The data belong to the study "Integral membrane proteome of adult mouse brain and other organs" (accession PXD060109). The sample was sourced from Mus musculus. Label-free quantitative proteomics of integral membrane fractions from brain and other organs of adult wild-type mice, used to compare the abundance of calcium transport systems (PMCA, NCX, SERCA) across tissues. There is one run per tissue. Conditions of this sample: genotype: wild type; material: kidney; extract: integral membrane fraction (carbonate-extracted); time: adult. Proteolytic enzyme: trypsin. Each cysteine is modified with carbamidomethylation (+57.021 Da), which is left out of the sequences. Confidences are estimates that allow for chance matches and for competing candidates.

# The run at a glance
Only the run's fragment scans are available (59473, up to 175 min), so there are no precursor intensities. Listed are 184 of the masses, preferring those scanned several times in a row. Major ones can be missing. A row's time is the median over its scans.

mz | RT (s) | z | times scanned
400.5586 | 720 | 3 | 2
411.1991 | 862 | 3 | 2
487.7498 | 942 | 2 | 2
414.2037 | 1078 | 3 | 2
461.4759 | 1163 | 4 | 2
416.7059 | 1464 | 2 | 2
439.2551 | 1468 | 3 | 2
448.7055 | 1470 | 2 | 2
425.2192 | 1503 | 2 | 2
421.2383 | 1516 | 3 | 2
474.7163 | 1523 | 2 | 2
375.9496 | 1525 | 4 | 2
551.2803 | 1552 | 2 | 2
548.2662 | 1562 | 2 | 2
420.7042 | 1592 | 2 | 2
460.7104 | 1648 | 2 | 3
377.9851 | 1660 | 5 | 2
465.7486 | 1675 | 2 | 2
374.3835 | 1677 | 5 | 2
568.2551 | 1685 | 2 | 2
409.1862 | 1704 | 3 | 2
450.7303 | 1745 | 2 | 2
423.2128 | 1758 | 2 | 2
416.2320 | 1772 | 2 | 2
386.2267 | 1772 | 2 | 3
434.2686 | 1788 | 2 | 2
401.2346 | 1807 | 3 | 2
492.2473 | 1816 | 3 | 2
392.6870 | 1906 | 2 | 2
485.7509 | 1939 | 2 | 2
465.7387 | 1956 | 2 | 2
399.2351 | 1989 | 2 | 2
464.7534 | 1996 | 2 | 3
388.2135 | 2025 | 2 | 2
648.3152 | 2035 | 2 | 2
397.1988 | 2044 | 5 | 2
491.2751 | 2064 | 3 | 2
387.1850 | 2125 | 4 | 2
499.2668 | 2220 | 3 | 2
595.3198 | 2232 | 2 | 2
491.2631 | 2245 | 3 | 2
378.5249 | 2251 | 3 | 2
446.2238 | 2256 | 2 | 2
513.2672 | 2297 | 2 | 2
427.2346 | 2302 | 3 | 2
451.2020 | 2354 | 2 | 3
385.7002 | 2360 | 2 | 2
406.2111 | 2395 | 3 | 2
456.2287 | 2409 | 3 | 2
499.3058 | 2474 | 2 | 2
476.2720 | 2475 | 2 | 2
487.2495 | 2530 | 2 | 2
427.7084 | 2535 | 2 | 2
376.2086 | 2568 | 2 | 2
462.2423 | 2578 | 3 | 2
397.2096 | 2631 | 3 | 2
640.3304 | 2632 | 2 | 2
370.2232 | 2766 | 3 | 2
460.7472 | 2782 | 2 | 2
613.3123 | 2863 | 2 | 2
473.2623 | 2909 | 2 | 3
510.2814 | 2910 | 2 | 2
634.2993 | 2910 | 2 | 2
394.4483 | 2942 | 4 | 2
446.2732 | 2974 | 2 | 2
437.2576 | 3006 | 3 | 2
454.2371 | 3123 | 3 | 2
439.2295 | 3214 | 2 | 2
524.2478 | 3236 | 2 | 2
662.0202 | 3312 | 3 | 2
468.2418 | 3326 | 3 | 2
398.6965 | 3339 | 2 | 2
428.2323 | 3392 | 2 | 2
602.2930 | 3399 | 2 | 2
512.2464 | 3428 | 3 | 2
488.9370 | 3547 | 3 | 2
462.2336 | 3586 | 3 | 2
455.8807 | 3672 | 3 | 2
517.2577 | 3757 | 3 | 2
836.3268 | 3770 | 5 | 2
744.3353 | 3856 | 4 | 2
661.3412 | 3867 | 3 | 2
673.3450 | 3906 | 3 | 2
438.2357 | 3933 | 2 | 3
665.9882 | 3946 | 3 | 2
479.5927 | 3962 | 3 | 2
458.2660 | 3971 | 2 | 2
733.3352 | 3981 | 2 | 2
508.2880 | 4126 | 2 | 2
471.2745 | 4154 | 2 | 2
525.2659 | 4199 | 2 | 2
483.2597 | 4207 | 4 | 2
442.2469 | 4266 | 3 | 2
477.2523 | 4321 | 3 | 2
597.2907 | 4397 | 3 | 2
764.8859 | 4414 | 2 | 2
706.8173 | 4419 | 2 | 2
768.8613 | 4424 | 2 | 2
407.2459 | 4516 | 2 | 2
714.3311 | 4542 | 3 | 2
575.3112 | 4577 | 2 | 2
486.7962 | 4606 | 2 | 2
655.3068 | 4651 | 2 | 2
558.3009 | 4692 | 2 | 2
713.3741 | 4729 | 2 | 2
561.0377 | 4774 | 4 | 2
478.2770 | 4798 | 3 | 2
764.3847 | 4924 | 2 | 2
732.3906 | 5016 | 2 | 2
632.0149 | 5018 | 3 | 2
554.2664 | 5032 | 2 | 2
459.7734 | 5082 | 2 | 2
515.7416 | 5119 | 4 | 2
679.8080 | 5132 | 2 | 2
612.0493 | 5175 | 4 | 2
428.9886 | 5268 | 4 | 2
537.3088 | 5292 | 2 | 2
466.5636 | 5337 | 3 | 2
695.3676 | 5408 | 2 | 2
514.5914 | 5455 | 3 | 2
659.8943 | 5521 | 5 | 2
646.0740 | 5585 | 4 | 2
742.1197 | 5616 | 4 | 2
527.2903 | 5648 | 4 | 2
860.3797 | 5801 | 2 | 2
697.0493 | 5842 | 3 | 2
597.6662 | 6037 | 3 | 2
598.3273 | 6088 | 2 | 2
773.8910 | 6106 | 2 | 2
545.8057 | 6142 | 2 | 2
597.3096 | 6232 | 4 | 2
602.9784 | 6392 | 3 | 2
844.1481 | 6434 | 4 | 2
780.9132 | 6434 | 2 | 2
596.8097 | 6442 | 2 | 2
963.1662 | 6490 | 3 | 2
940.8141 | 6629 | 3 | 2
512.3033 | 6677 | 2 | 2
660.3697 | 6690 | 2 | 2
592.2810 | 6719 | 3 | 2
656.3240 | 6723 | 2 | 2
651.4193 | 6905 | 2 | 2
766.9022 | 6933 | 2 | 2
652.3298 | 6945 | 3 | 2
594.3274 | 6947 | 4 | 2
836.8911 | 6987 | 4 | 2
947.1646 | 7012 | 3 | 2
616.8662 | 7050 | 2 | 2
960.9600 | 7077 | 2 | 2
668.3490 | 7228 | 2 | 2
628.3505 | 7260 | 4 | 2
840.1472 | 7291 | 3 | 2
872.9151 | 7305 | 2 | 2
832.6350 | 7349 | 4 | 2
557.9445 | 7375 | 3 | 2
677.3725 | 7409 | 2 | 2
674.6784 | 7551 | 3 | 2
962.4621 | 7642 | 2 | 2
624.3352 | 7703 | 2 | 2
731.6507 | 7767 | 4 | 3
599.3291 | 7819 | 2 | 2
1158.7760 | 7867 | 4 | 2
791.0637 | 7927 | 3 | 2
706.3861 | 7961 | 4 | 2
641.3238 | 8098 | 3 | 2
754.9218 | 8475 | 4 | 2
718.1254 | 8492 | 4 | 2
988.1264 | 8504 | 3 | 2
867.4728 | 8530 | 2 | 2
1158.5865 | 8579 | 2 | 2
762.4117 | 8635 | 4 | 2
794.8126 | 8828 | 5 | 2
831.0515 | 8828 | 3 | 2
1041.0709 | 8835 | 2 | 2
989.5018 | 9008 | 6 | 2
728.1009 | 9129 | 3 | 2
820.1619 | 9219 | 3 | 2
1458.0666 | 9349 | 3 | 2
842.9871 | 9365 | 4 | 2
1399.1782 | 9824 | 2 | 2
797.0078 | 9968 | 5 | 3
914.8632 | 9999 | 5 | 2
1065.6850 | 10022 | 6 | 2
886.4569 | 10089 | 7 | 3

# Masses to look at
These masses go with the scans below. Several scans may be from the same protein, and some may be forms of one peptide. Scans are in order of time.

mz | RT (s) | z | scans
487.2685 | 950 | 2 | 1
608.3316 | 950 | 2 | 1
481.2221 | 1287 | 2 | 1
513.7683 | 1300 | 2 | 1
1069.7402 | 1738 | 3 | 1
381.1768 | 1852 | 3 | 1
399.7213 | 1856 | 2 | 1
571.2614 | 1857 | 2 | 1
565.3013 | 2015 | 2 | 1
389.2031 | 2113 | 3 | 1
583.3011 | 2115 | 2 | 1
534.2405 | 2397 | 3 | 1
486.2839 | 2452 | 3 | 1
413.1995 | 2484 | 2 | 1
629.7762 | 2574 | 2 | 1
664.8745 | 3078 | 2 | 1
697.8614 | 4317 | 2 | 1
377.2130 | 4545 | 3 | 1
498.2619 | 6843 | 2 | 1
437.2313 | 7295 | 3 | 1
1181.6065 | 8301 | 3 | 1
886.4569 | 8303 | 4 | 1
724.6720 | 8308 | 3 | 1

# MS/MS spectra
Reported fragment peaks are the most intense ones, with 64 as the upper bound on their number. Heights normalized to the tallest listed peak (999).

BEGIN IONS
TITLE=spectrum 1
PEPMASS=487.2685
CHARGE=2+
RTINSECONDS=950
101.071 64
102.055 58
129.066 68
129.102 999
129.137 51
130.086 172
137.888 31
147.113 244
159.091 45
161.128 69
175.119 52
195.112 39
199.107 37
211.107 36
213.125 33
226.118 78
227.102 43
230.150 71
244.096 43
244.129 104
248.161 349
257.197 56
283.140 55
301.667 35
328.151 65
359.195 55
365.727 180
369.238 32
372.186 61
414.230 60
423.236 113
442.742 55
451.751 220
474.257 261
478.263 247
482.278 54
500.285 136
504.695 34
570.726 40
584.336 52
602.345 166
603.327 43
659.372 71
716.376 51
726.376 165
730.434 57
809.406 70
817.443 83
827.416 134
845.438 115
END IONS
Marked peaks:
  101.071 a2
  102.055 immonium E
  129.066 b2
  129.102 y1-H2O
  130.086 y1-NH3
  147.113 y1
  199.107 int. PE-CO
  227.102 int. PE
  230.150 y2-H2O
  244.096 b3
  244.129 int. DK
  248.161 y2
  257.197 int. KK
  328.151 int. PET
  359.195 y3-H2O
  365.727 y6++
  372.186 b4
  414.230 y7-H2O++
  423.236 y7++
  442.742 y8-H2O++
  451.751 y8++
  474.257 y4
  478.263 p-H2O++
  482.278 b5-H2O
  500.285 b5
  584.336 y5-H2O
  602.345 y5
  726.376 b7
  730.434 y6
  809.406 b8-H2O
  827.416 b8
Possible identities:
#1 AGDKKPETK, 99%

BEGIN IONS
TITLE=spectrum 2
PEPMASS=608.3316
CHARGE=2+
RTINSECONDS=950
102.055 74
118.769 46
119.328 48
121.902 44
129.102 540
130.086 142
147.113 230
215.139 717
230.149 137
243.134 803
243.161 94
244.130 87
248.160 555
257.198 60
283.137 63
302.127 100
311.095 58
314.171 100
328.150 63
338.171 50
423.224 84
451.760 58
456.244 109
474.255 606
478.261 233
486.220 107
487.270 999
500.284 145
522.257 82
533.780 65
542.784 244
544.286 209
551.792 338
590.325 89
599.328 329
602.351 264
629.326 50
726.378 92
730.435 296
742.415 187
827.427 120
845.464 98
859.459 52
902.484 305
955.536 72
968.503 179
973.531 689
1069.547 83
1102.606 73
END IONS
Against scan 1, the neutral mass is about 242.13 Da heavier. The peaks in common include that scan's y1, y2, y4 and y5. Shifted by that mass: scan 1's b3 to 486.220 (b5 here), b5 to 742.415 (b7 here), b7 to 968.503 (b9 here), b8 to 1069.547 (b10 here).
Marked peaks:
  102.055 immonium E
  129.102 y1-H2O
  130.086 y1-NH3
  147.113 y1
  215.139 a2
  230.149 y2-H2O
  243.134 b2
  244.130 int. DK
  248.160 y2
  257.198 int. KK
  314.171 b3
  328.150 int. PET
  456.244 y4-H2O
  474.255 y4
  478.261 y9-H2O++
  486.220 b5
  487.270 y9++
  542.784 y10-H2O++
  551.792 y10++
  599.328 p-H2O++
  602.351 y5
  742.415 b7
  845.464 y7
  902.484 y8
  968.503 b9
  973.531 y9
  1069.547 b10
Possible identities:
#1 LEAGDKKPETK, 99%

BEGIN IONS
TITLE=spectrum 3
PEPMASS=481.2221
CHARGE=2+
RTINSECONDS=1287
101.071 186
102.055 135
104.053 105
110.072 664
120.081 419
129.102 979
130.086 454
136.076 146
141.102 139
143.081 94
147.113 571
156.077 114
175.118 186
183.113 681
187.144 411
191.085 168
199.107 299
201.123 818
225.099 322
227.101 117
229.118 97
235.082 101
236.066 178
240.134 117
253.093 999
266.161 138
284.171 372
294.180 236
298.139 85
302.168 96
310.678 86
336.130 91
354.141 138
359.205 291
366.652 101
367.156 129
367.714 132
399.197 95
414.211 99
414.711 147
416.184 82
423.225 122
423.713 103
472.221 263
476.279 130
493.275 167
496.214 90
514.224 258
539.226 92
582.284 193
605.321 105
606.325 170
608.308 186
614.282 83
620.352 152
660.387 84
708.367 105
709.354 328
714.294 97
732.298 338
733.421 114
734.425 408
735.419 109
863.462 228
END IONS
Marked peaks:
  110.072 immonium H
  120.081 immonium F
  129.102 y1-H2O
  130.086 y1-NH3
  147.113 y1
  225.099 a2
  235.082 b2-H2O
  253.093 b2
  294.180 y2
  336.130 b3-H2O
  354.141 b3
  414.711 y7-H2O++
  423.225 y3
  423.713 y7++
  472.221 p-H2O++
  539.226 b5
  608.308 y5
  709.354 y6
Possible identities:
#1 DHTNAQ[Deamidated]FK, 75%
#2 DHTN[Deamidated]AQFK, 25%

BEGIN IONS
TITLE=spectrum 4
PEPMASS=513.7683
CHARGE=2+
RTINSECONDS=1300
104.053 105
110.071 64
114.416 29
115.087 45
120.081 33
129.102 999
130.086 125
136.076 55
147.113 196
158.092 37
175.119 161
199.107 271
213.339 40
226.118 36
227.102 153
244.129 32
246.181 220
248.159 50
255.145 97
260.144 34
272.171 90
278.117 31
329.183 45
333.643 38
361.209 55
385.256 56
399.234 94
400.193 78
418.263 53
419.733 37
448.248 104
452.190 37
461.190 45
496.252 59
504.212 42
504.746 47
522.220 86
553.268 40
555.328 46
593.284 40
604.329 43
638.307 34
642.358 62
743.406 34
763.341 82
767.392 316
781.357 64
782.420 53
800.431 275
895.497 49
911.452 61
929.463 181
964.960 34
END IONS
Marked peaks:
  104.053 immonium M
  129.102 y1-H2O
  130.086 y1-NH3
  136.076 immonium Y
  147.113 y1
  246.181 y2
  260.144 b2
  361.209 y3
  448.248 y7++
  522.220 int. YDKD
  604.329 y5
  763.341 b6-H2O
  767.392 y6
  781.357 b6
  895.497 y7
Possible identities:
#1 MKYDKDVK, 99%

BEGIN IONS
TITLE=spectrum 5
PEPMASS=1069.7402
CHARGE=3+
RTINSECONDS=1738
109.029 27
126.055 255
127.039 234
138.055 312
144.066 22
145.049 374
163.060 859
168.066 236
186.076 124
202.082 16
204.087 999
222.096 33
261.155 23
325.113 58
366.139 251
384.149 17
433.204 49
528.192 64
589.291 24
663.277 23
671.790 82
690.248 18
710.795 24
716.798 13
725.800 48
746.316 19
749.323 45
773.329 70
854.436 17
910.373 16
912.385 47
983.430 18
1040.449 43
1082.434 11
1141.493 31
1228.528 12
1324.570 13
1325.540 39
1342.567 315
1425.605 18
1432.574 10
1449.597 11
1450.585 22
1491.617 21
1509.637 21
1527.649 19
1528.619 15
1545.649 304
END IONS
Marked peaks:
  138.055 ox HexNAc fragment
  144.066 ox HexNAc fragment
  168.066 ox HexNAc-2H2O
  186.076 ox HexNAc-H2O
  202.082 b2
  204.087 ox HexNAc
  261.155 y2
  366.139 ox HexHexNAc
  433.204 y4
  528.192 ox Hex2HexNAc
  589.291 y6
  671.790 Y0++
  749.323 y7
  773.329 Y1++
  910.373 b9
  912.385 y8
  983.430 y9
  1040.449 y10
  1082.434 b11
  1141.493 y11
  1228.528 y12
  1342.567 Y0
  1545.649 Y1
Possible identities:
#1 N[Glycan:HexNAc2Hex9]STGAYCGVGDNK, 90%

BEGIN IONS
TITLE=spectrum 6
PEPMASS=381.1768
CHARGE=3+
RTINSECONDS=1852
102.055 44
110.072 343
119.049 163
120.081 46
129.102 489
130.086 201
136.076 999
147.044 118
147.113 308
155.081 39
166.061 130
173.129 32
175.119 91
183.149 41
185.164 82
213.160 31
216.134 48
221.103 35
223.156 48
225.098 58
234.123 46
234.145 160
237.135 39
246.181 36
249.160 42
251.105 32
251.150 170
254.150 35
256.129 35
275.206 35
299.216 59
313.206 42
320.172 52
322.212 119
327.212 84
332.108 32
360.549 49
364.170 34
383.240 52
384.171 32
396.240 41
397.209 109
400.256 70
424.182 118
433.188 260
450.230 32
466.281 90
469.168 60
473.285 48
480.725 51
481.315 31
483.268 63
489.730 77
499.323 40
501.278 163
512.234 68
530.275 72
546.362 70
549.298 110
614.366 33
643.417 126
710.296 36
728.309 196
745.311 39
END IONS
Marked peaks:
  102.055 immonium E
  110.072 immonium H
  129.102 y1-H2O
  130.086 y1-NH3
  136.076 immonium Y
  147.113 y1
  216.134 y2-H2O
  223.156 int. IH-CO
  225.098 int. HS
  234.145 y2
  249.160 a2
  251.105 int. YS
  251.150 int. IH
  332.108 int. SED
  397.209 y3
  424.182 y7-H2O++
  433.188 y7++
  469.168 int. HSED
  480.725 y8-H2O++
  489.730 y8++
  512.234 y4
  710.296 y6-H2O
  728.309 y6
  745.311 b6
Possible identities:
#1 YIHSEDYSK, 99%
Probably co-isolated: RGISSIM[Oxidation]HVK (3+), giving y2 246.181, b3 327.212, y3 383.240, b5 501.278, y4 530.275, b6 614.366

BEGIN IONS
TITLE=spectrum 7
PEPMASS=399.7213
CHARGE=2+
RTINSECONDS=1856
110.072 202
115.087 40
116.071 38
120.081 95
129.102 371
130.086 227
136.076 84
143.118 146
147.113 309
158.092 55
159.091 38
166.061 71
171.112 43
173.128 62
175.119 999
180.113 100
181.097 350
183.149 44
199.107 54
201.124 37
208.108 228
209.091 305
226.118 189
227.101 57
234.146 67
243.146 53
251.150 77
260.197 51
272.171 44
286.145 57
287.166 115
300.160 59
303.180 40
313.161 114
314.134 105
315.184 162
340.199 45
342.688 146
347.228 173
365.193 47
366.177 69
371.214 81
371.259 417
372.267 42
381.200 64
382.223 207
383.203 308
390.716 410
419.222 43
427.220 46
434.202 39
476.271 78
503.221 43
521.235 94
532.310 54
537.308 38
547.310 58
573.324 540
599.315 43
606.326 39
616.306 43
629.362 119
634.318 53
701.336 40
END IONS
Marked peaks:
  129.102 y1-H2O
  130.086 y1-NH3
  147.113 y1
  208.108 b2-H2O
  209.091 b2-NH3
  226.118 b2
  260.197 y2
  287.166 y5++
  314.134 int. PES
  347.228 y3
  390.716 p-H2O++
  427.220 int. PESL
  434.202 b4-H2O
  476.271 y4
  521.235 b5-H2O
  573.324 y5
  634.318 b6-H2O
Possible identities:
#1 QPPESLK, 99%

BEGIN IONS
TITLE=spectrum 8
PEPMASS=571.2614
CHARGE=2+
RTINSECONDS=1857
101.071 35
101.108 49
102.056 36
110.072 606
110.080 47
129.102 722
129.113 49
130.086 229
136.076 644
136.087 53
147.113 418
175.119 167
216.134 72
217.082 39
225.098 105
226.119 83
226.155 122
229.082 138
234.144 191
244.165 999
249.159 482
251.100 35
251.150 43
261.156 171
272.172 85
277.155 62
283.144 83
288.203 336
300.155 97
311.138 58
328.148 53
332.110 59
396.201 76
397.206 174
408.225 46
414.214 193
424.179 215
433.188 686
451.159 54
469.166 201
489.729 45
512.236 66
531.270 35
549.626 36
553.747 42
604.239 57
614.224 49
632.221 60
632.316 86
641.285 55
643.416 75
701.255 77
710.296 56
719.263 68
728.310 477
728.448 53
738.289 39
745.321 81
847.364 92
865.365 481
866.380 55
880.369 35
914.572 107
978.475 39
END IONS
The same neutral mass as scan 6, at another charge and at about the same time. Shared peaks include that scan's b6, y1, y2, y3, y4, y6, y7++ and y8++.
Marked peaks:
  101.108 immonium K
  102.056 immonium E
  110.072 immonium H
  129.102 y1-H2O
  130.086 y1-NH3
  136.076 immonium Y
  147.113 y1
  216.134 y2-H2O
  217.082 int. SE
  225.098 int. HS
  234.144 y2
  249.159 a2
  251.100 int. YS
  251.150 int. IH
  277.155 b2
  332.110 int. SED
  396.201 b3-H2O
  397.206 y3
  414.214 b3
  424.179 y7-H2O++
  433.188 y7++
  469.166 int. HSED
  489.729 y8++
  512.236 y4
  641.285 y5
  710.296 y6-H2O
  728.310 y6
  745.321 b6
  847.364 y7-H2O
  865.365 y7
Possible identities:
#1 YIHSEDYSK, 99%

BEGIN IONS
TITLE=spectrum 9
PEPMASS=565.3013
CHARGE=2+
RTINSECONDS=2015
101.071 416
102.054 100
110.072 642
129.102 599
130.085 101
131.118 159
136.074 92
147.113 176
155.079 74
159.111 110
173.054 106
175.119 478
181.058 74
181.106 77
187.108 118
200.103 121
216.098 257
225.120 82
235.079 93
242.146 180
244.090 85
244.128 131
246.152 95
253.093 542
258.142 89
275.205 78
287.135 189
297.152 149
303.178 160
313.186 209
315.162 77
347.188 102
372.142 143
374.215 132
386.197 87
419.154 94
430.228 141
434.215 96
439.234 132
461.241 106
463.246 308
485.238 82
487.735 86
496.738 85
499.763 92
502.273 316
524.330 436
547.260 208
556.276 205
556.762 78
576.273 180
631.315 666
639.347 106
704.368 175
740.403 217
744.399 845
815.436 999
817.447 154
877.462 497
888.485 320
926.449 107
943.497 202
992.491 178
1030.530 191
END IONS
Marked peaks:
  101.071 immonium Q
  102.054 immonium E
  159.111 a2
  175.119 y1
  187.108 b2
  246.152 y2
  287.135 int. SQA
  297.152 b3-H2O
  313.186 int. QAL
  315.162 b3
  374.215 y3
  463.246 y8-H2O++
  502.273 y4
  631.315 y5
  744.399 y6
  815.436 y7
  943.497 y8
  1030.530 y9
Possible identities:
#1 VSQALEQQAR, 99%

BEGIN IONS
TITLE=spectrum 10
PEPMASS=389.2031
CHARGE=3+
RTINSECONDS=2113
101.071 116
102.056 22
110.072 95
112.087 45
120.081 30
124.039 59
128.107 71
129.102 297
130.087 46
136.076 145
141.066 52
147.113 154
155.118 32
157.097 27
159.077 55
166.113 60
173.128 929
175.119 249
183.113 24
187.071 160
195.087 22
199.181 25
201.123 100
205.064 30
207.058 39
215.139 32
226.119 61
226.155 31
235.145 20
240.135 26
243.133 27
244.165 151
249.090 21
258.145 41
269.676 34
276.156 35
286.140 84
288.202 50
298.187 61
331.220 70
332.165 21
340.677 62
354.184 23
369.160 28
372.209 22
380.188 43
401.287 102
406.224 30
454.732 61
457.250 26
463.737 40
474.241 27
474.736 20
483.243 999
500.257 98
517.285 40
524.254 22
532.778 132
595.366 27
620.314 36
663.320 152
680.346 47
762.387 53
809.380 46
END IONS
Marked peaks:
  102.056 immonium E
  112.087 immonium R-NH3
  129.102 int. VG-CO
  136.076 immonium Y
  157.097 int. VG
  159.077 int. GE-CO
  166.113 y2++
  173.128 a2
  175.119 y1
  183.113 b2-H2O
  187.071 int. GE
  201.123 b2
  240.135 b3-H2O
  258.145 b3
  286.140 int. VGE
  331.220 y2
  332.165 y5-NH3++
  340.677 y5++
  454.732 y7++
  474.241 y8-H2O++
  483.243 y8++
  500.257 y4-NH3
  517.285 y4
  532.778 y9++
  663.320 y5-NH3
  680.346 y5
  762.387 y6-NH3
Possible identities:
#1 TVGEVYGERR, 99%

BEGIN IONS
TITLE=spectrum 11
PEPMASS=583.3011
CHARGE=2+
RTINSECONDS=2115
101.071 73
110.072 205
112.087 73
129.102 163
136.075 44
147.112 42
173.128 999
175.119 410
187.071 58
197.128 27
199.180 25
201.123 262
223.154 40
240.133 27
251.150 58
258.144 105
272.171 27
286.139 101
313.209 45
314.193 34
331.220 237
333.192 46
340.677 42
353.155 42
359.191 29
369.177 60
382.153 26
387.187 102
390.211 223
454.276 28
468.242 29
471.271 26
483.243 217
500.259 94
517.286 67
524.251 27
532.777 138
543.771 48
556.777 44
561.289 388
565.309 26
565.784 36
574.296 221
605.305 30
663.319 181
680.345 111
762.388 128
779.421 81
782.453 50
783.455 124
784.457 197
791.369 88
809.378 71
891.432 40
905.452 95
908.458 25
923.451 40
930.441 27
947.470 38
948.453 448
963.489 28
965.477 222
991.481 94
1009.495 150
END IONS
Same neutral mass as scan 10, in a different charge state and at about the same time. Shared peaks include scan 10's b3, y1, y2, y4, y5, y5++, y8++ and y9++.
Marked peaks:
  112.087 immonium R-NH3
  136.075 immonium Y
  173.128 a2
  175.119 y1
  187.071 int. GE
  201.123 b2
  240.133 b3-H2O
  258.144 b3
  286.139 int. VGE
  313.209 y2-H2O
  314.193 y2-NH3
  331.220 y2
  340.677 y5++
  359.191 a4
  369.177 b4-H2O
  387.187 b4
  390.211 y6++
  468.242 b5-H2O
  483.243 y8++
  500.259 y4-NH3
  517.286 y4
  532.777 y9++
  574.296 p-H2O++
  663.319 y5-NH3
  680.345 y5
  762.388 y6-NH3
  779.421 y6
  891.432 y7-NH3
  908.458 y7
  947.470 y8-H2O
  948.453 y8-NH3
  963.489 a9
  965.477 y8
  991.481 b9
Possible identities:
#1 TVGEVYGERR, 99%

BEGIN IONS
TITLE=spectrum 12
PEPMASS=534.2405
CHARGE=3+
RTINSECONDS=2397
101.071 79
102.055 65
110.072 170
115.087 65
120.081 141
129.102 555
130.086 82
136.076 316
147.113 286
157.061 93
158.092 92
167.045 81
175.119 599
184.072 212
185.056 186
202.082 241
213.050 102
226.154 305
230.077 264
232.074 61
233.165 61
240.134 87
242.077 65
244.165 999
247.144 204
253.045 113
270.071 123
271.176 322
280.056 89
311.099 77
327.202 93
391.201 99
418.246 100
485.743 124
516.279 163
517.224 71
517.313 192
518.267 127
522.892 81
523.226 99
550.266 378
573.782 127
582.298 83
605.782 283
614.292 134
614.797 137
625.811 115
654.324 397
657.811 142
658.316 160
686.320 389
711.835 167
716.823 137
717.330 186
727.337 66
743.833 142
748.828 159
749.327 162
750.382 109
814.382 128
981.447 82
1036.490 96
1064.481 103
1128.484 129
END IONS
Marked peaks:
  101.071 immonium Q
  102.055 immonium E
  129.102 y1-H2O
  130.086 y1-NH3
  136.076 immonium Y
  147.113 y1
  202.082 a2
  213.050 b2-NH3
  226.154 y2-H2O
  230.077 b2
  244.165 y2
  270.071 b3-NH3
  327.202 y3-CH4SO
  391.201 y3
  485.743 y7++
  518.267 y8-CH4SO++
  550.266 y8++
  582.298 y9-CH4SO++
  605.782 y9-NH3++
  614.292 y9++
  614.797 y9++ M+1
  625.811 y10-CH4SO++
  654.324 y11-CH4SO++
  657.811 y10++
  658.316 y10++ M+1
  686.320 y11++
  711.835 y12-CH4SO++
  717.330 y5
  743.833 y12++
  750.382 y6-CH4SO
  814.382 y6
Possible identities:
#1 NDGSQERPYYM[Oxidation]PK, 99%

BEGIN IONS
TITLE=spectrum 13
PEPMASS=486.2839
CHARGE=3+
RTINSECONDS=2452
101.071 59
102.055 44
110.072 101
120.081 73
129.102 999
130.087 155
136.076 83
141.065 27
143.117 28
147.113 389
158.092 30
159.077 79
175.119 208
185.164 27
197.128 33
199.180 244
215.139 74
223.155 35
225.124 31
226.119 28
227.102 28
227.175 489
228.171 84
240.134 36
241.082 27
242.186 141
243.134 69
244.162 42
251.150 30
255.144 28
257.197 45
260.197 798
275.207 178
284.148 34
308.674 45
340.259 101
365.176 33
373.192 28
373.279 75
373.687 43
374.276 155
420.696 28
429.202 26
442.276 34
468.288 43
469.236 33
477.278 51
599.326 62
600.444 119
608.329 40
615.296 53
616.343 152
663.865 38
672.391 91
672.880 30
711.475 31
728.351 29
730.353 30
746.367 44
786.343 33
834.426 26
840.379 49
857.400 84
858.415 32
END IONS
Marked peaks:
  101.071 immonium Q
  102.055 immonium E
  129.102 y1-H2O
  130.087 y1-NH3
  147.113 y1
  242.186 b2
  257.197 y2-H2O
  275.207 y2
  365.176 b6++
  374.276 y3
  429.202 b7++
  599.326 y10-H2O++
  600.444 y5
  608.329 y10++
  615.296 b5
  663.865 y11-NH3++
  711.475 y6-NH3
  840.379 b7-NH3
  857.400 b7
Possible identities:
#1 IKEEDNQLIVKK, 99%

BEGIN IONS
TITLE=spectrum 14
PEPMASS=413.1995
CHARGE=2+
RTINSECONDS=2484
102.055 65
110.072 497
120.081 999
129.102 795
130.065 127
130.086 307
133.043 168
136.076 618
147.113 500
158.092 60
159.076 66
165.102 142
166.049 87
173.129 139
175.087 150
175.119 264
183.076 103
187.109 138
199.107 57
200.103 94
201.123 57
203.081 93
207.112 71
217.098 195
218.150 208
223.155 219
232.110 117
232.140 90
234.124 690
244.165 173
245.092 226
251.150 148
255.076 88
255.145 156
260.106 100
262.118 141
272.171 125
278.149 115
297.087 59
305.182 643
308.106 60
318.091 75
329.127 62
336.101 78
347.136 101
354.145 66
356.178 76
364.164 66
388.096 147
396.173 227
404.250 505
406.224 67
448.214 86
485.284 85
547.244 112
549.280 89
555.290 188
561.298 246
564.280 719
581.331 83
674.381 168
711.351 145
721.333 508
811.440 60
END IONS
Marked peaks:
  120.081 immonium F
  129.102 y1-H2O
  130.086 y1-NH3
  133.043 immonium C(cam)
  147.113 y1
  159.076 int. SA
  187.109 int. VS
  201.123 y2-NH3
  218.150 y2
  232.110 int. CV-CO
  234.124 a2
  245.092 b2-NH3
  260.106 int. CV
  262.118 b2
  305.182 y3
  308.106 int. FC
  329.127 int. CVS-H2O
  347.136 int. CVS
  356.178 y6++
  404.250 y4
  564.280 y5
  711.351 y6
Possible identities:
#1 NFCVSAK, 99%

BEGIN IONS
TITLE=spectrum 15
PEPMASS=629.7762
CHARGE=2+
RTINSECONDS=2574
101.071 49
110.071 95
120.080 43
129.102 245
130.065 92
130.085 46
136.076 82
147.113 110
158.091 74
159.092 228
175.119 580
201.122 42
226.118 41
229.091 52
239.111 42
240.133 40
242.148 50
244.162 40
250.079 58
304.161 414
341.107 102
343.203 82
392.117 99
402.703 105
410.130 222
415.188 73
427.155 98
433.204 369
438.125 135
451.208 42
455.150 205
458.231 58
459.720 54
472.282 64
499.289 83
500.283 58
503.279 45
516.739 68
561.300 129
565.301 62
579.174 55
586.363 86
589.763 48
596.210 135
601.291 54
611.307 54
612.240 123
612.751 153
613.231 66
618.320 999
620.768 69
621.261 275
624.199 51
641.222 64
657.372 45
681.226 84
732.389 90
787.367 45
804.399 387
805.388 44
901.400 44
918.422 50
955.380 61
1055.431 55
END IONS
Marked peaks:
  101.071 immonium Q
  158.091 y1-NH3
  159.092 immonium W
  175.119 y1
  229.091 int. NN
  304.161 y2
  341.107 b3
  402.703 y6++
  415.188 y3-H2O
  427.155 a4
  433.204 y3
  438.125 b4-NH3
  451.208 y7-NH3++
  455.150 b4
  459.720 y7++
  516.739 y8++
  561.300 y4
  601.291 y5-NH3
  613.231 a5
  618.320 y5
  620.768 p-H2O++
  621.261 p-NH3++
  624.199 b5-NH3
  641.222 b5
  681.226 b6-NH3
  787.367 y6-NH3
  804.399 y6
  955.380 b8
Possible identities:
#1 [Gln->pyro-Glu]-QDNNWGKEER, 99%

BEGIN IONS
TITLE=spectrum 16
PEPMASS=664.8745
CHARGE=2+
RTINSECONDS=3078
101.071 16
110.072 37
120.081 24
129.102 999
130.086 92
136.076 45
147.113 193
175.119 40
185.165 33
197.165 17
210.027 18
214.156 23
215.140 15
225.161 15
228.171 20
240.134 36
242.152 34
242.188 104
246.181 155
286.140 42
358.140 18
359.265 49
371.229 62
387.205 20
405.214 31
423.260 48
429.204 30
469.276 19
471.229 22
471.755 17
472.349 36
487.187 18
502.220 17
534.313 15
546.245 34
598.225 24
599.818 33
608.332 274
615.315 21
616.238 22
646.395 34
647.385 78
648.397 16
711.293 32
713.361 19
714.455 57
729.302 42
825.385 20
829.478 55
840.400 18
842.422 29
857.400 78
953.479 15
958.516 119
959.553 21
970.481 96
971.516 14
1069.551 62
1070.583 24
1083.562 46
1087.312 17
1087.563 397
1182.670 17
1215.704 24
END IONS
Relative to scan 13, the neutral mass is about 128.10 Da lighter. The peaks in common include scan 13's b2, b7, b7++ and y1. Shifted by that mass: scan 13's y3 to 246.181 (y2 here), y5 to 472.349 (y4 here).
Marked peaks:
  101.071 immonium Q
  129.102 y1-H2O
  130.086 y1-NH3
  147.113 y1
  214.156 int. QL-CO
  225.161 b2-NH3
  228.171 y2-H2O
  242.152 int. QL
  242.188 b2
  246.181 y2
  359.265 y3
  371.229 b3
  429.204 b7++
  469.276 int. NQLI
  472.349 y4
  599.818 y10-NH3++
  608.332 y10++
  714.455 y6
  829.478 y7
  857.400 b7
  958.516 y8
  970.481 b8
  1069.551 y9-H2O
  1083.562 b9
  1087.563 y9
Possible identities:
#1 IKEEDNQLIVK, 99%

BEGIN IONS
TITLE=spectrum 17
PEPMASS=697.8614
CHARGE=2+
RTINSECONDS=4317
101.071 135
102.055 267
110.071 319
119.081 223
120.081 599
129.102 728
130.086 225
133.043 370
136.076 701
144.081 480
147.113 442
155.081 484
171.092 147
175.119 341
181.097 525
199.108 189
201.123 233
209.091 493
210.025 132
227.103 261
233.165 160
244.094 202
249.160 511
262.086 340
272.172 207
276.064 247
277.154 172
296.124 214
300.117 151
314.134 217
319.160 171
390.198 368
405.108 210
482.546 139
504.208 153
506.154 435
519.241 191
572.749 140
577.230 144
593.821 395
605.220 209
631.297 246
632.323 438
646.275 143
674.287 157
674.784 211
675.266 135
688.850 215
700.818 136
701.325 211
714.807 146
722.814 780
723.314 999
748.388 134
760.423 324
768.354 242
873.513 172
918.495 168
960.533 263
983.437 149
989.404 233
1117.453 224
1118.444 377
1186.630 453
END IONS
Marked peaks:
  101.071 immonium Q
  102.055 immonium E
  129.102 y1-H2O
  130.086 y1-NH3
  147.113 y1
  181.097 a2
  209.091 b2
  244.094 int. AGD
  296.124 int. PES-H2O
  314.134 int. PES
  319.160 y3
  390.198 y4
  504.208 b5-H2O
  519.241 y5
  593.821 y11++
  632.323 y6
  688.850 p-H2O++
  760.423 y7
  873.513 y8
  960.533 y9
  1186.630 y11
Possible identities:
#1 [Gln->pyro-Glu]-QPPESLKLEAGDK, 99%

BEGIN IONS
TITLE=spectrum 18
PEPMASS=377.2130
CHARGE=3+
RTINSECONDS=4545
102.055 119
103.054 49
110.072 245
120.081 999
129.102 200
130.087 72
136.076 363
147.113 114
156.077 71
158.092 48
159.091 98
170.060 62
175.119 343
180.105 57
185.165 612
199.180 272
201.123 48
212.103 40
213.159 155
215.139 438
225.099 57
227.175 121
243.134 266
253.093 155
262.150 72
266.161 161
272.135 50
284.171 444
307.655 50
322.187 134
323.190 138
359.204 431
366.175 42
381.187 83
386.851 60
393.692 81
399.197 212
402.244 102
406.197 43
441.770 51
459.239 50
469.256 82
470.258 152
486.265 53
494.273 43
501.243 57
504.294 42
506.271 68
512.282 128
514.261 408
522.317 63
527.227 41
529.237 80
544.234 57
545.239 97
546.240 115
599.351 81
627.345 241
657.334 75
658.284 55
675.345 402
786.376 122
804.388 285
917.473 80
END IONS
Marked peaks:
  102.055 immonium E
  110.072 immonium H
  129.102 y1-H2O
  130.087 y1-NH3
  136.076 immonium Y
  147.113 y1
  185.165 a2
  213.159 b2
  266.161 y2-H2O
  284.171 y2
  366.175 int. IDH
  381.187 y3-H2O
  393.692 y6-H2O++
  399.197 y3
  406.197 int. LEY
  459.239 y7++
  494.273 y4-H2O
  512.282 y4
  529.237 int. YIDH
  657.334 y5-H2O
  675.345 y5
  786.376 y6-H2O
  804.388 y6
  917.473 y7
Possible identities:
#1 VILEYIDHK, 99%
Probably co-isolated: DRIEIFPSR (3+), giving y1 175.119, y2 262.150, b2 272.135, y3 359.204, y4 506.271, b4 514.261, b5 627.345

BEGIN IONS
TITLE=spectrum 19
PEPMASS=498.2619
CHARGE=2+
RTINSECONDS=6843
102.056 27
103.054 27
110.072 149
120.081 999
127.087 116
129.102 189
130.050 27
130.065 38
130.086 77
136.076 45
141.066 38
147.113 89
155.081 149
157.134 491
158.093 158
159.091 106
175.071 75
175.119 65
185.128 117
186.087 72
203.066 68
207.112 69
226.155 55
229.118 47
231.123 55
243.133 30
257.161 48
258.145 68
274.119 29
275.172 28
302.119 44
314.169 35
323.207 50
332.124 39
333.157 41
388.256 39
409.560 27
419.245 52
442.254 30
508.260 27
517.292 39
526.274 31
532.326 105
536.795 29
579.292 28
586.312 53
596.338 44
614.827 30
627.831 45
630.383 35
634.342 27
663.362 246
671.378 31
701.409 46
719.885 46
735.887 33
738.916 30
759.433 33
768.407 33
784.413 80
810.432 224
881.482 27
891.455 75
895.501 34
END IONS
Marked peaks:
  120.081 immonium F
  158.093 a2
  175.119 y1
  186.087 b2
  333.157 b3
  419.245 y3
  532.326 y4
  663.362 y5
  810.432 y6
  881.482 y7
Possible identities:
#1 NAFMLLMR, 99%

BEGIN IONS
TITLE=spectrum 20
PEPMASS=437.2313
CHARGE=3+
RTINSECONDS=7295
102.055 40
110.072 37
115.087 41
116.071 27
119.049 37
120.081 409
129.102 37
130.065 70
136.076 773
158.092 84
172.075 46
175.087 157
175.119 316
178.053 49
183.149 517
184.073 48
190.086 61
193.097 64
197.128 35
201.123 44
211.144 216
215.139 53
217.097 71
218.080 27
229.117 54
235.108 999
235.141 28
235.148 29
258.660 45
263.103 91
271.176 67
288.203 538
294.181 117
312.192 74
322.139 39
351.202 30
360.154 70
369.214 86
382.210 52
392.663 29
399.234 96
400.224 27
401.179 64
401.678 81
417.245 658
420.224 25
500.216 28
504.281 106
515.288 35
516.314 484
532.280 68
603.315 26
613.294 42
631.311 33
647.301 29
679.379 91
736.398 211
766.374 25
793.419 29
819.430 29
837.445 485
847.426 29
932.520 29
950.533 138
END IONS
Marked peaks:
  102.055 immonium E
  120.081 immonium F
  136.076 immonium Y
  158.092 y1-NH3
  175.119 y1
  183.149 int. PL-CO
  197.128 int. LT-H2O
  201.123 int. VE-CO
  211.144 int. PL
  215.139 int. LT
  229.117 int. VE
  235.108 a2
  258.660 y4++
  263.103 b2
  271.176 y2-NH3
  288.203 y2
  294.181 int. PLT-H2O
  312.192 int. PLT
  322.139 int. TGY
  360.154 b3
  369.214 int. PLTG
  399.234 y3-H2O
  400.224 y3-NH3
  417.245 y3
  515.288 y9-H2O++
  516.314 y4
  532.280 int. PLTGY
  603.315 a6
  613.294 b6-H2O
  631.311 b6
  679.379 y5
  736.398 y6
  819.430 y7-H2O
  837.445 y7
  932.520 y8-H2O
  950.533 y8
Possible identities:
#1 DFPLTGYVELR, 99%

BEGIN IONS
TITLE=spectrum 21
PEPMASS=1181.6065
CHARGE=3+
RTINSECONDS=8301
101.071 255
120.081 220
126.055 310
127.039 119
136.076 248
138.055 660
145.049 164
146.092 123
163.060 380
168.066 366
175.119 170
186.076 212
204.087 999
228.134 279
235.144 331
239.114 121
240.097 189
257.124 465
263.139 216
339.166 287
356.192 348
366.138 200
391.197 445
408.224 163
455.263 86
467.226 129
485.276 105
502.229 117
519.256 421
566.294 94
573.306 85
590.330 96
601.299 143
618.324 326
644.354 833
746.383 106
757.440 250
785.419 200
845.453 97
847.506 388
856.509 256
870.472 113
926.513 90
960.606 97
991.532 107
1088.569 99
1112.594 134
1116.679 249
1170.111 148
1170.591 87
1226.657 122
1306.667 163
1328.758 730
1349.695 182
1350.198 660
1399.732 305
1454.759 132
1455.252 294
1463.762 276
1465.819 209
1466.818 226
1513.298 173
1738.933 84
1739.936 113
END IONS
Marked peaks:
  101.071 immonium Q
  120.081 immonium F
  136.076 immonium Y
  175.119 y1
  235.144 a2
  263.139 b2
  356.192 int. VQQ
  391.197 b3
  455.263 int. VQQV
  502.229 b4-NH3
  519.256 b4
  590.330 a5
  601.299 b5-NH3
  618.324 b5
  746.383 b6
  845.453 b7
  847.506 y7
  926.513 y16++
  1116.679 y10
  1328.758 y12
  1349.695 y23++
  1465.819 y13
  1466.818 y13 M+1
  1738.933 y15
  1739.936 y15 M+1
Possible identities:
#1 YVQQVQVSCLDELEICIHPDGVIPTLTFLR, 90%

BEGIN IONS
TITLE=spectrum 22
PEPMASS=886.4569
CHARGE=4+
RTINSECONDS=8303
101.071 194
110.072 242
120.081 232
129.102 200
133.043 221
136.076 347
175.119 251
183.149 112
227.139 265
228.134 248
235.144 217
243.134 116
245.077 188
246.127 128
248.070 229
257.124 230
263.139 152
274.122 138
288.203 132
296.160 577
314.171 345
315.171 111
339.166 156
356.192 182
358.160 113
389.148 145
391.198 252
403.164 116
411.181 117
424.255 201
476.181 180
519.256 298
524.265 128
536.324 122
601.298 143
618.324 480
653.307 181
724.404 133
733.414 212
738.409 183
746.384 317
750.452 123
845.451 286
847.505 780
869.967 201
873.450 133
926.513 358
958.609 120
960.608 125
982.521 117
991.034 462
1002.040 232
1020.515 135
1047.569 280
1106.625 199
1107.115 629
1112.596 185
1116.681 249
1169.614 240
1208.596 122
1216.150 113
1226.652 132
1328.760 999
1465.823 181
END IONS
Same neutral mass as scan 21, at another charge and at about the same time. The peaks in common include scan 21's b6, b7, y1, y7, y10, y12, y13 and y16++.
Marked peaks:
  101.071 immonium Q
  110.072 immonium H
  120.081 immonium F
  133.043 immonium C(cam)
  136.076 immonium Y
  175.119 y1
  228.134 int. VQ
  235.144 a2
  243.134 int. EL
  245.077 int. DE
  246.127 int. CL-CO
  248.070 int. SC
  257.124 int. QQ
  263.139 b2
  274.122 int. CL
  288.203 y2
  356.192 int. VQQ
  358.160 int. LDE
  389.148 int. CLD
  391.198 b3
  403.164 int. EIC
  411.181 int. CIH
  424.255 y7++
  476.181 int. SCLD
  519.256 b4
  524.265 int. ICIH
  536.324 y4
  601.298 b5-NH3
  618.324 b5
  724.404 y13-H2O++
  733.414 y13++
  746.384 b6
  750.452 y6
  845.451 b7
  847.505 y7
  869.967 y15++
  926.513 y16++
  982.521 y17-NH3++
  991.034 y17++
  1047.569 y18++
  1116.681 y10
  1169.614 y20++
  1328.760 y12
  1465.823 y13
Possible identities:
#1 YVQQVQVSCLDELEICIHPDGVIPTLTFLR, 99%

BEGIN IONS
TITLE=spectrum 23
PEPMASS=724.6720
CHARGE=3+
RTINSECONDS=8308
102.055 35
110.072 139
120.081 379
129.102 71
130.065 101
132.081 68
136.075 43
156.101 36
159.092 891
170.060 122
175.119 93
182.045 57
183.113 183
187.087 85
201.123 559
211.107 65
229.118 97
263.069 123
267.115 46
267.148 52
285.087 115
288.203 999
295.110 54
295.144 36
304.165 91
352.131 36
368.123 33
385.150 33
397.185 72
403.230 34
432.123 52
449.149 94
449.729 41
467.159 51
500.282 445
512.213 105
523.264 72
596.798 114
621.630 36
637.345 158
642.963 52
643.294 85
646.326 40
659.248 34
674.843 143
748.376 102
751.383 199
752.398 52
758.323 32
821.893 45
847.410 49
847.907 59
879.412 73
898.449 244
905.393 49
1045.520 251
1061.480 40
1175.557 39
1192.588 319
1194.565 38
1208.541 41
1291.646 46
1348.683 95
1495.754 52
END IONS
Marked peaks:
  102.055 a1
  110.072 immonium H
  120.081 immonium F
  159.092 immonium W
  175.119 y1
  201.123 a2
  211.107 b2-H2O
  229.118 b2
  263.069 int. DM[Oxidation]
  267.115 int. M[Oxidation]F-CO
  267.148 int. FF-CO
  288.203 y2
  295.110 int. M[Oxidation]F
  295.144 int. FF
  304.165 int. FGV
  352.131 int. M[Oxidation]FG
  397.185 b3-H2O
  403.230 y3
  449.149 int. WDM[Oxidation]
  449.729 y7++
  467.159 int. DM[Oxidation]FG
  500.282 y4
  512.213 b4-H2O
  523.264 y8++
  596.798 y9++
  637.345 y5
  646.326 y10++
  659.248 b5-H2O
  674.843 y11++
  748.376 y12++
  751.383 y6
  821.893 y13++
  847.410 y14-CH4SO++
  847.907 y14-CH4SO++ M+1
  879.412 y14++
  898.449 y7
  1045.520 y8
  1175.557 y9-NH3
  1192.588 y9
  1291.646 y10
  1348.683 y11
  1495.754 y12
Possible identities:
#1 EVWDM[Oxidation]FGVFFFNHPDLR, 99%

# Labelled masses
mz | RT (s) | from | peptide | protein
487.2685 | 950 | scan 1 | AGDKKPETK | Ndufs3
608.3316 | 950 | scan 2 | LEAGDKKPETK | Ndufs3
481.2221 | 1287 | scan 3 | DHTNAQ[Deamidated]FK (site uncertain) | Ndufs3
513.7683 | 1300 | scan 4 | MKYDKDVK | Sec62
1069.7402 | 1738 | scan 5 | N[Glycan:HexNAc2Hex9]STGAYCGVGDNK | Slc44a4
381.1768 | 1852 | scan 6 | YIHSEDYSK | Cd82
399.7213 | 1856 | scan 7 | QPPESLK | Ndufs3
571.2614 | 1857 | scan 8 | YIHSEDYSK | Cd82
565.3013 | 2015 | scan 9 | VSQALEQQAR | Bst2
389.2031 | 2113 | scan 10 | TVGEVYGERR | Slc44a4
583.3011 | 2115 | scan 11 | TVGEVYGERR | Slc44a4
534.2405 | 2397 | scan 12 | NDGSQERPYYM[Oxidation]PK | Slc44a4
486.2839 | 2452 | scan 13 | IKEEDNQLIVKK | Cd82
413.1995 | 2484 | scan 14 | NFCVSAK | Slc44a4
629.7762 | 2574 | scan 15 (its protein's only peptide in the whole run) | [Gln->pyro-Glu]-QDNNWGKEER | Lgals3 (rests on one peptide)
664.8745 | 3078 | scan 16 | IKEEDNQLIVK | Cd82
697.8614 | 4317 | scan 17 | [Gln->pyro-Glu]-QPPESLKLEAGDK | Ndufs3
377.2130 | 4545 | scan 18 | VILEYIDHK | Slc44a4
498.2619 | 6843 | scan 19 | NAFMLLMR | Slc44a4
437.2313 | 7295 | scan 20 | DFPLTGYVELR | Ndufs3
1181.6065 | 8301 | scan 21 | YVQQVQVSCLDELEICIHPDGVIPTLTFLR | Ndufs3
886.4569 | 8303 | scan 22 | YVQQVQVSCLDELEICIHPDGVIPTLTFLR | Ndufs3
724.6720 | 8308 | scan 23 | EVWDM[Oxidation]FGVFFFNHPDLR | Ndufs3

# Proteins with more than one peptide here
- Scans 1, 2, 3, 7, 17, 20, 21, 22 and 23: 8 peptides of NADH dehydrogenase [ubiquinone] iron-sulfur protein 3, mitochondrial (Ndufs3, Q9DCT2). These scans cover residues 71-108, 168-184, 200-210 and 246-263 of its 263 residues.
- Scans 5, 10, 11, 12, 14, 18 and 19: 6 peptides of Choline transporter-like protein 4 (Slc44a4, Q91VA1). These scans cover residues 67-79, 133-142, 514-522, 566-580 and 674-686 of its 707 residues.
- Scans 6, 8, 13 and 16: 3 peptides of CD82 antigen (Cd82, P40237). These scans cover residues 179-190 and 254-262 of its 266 residues.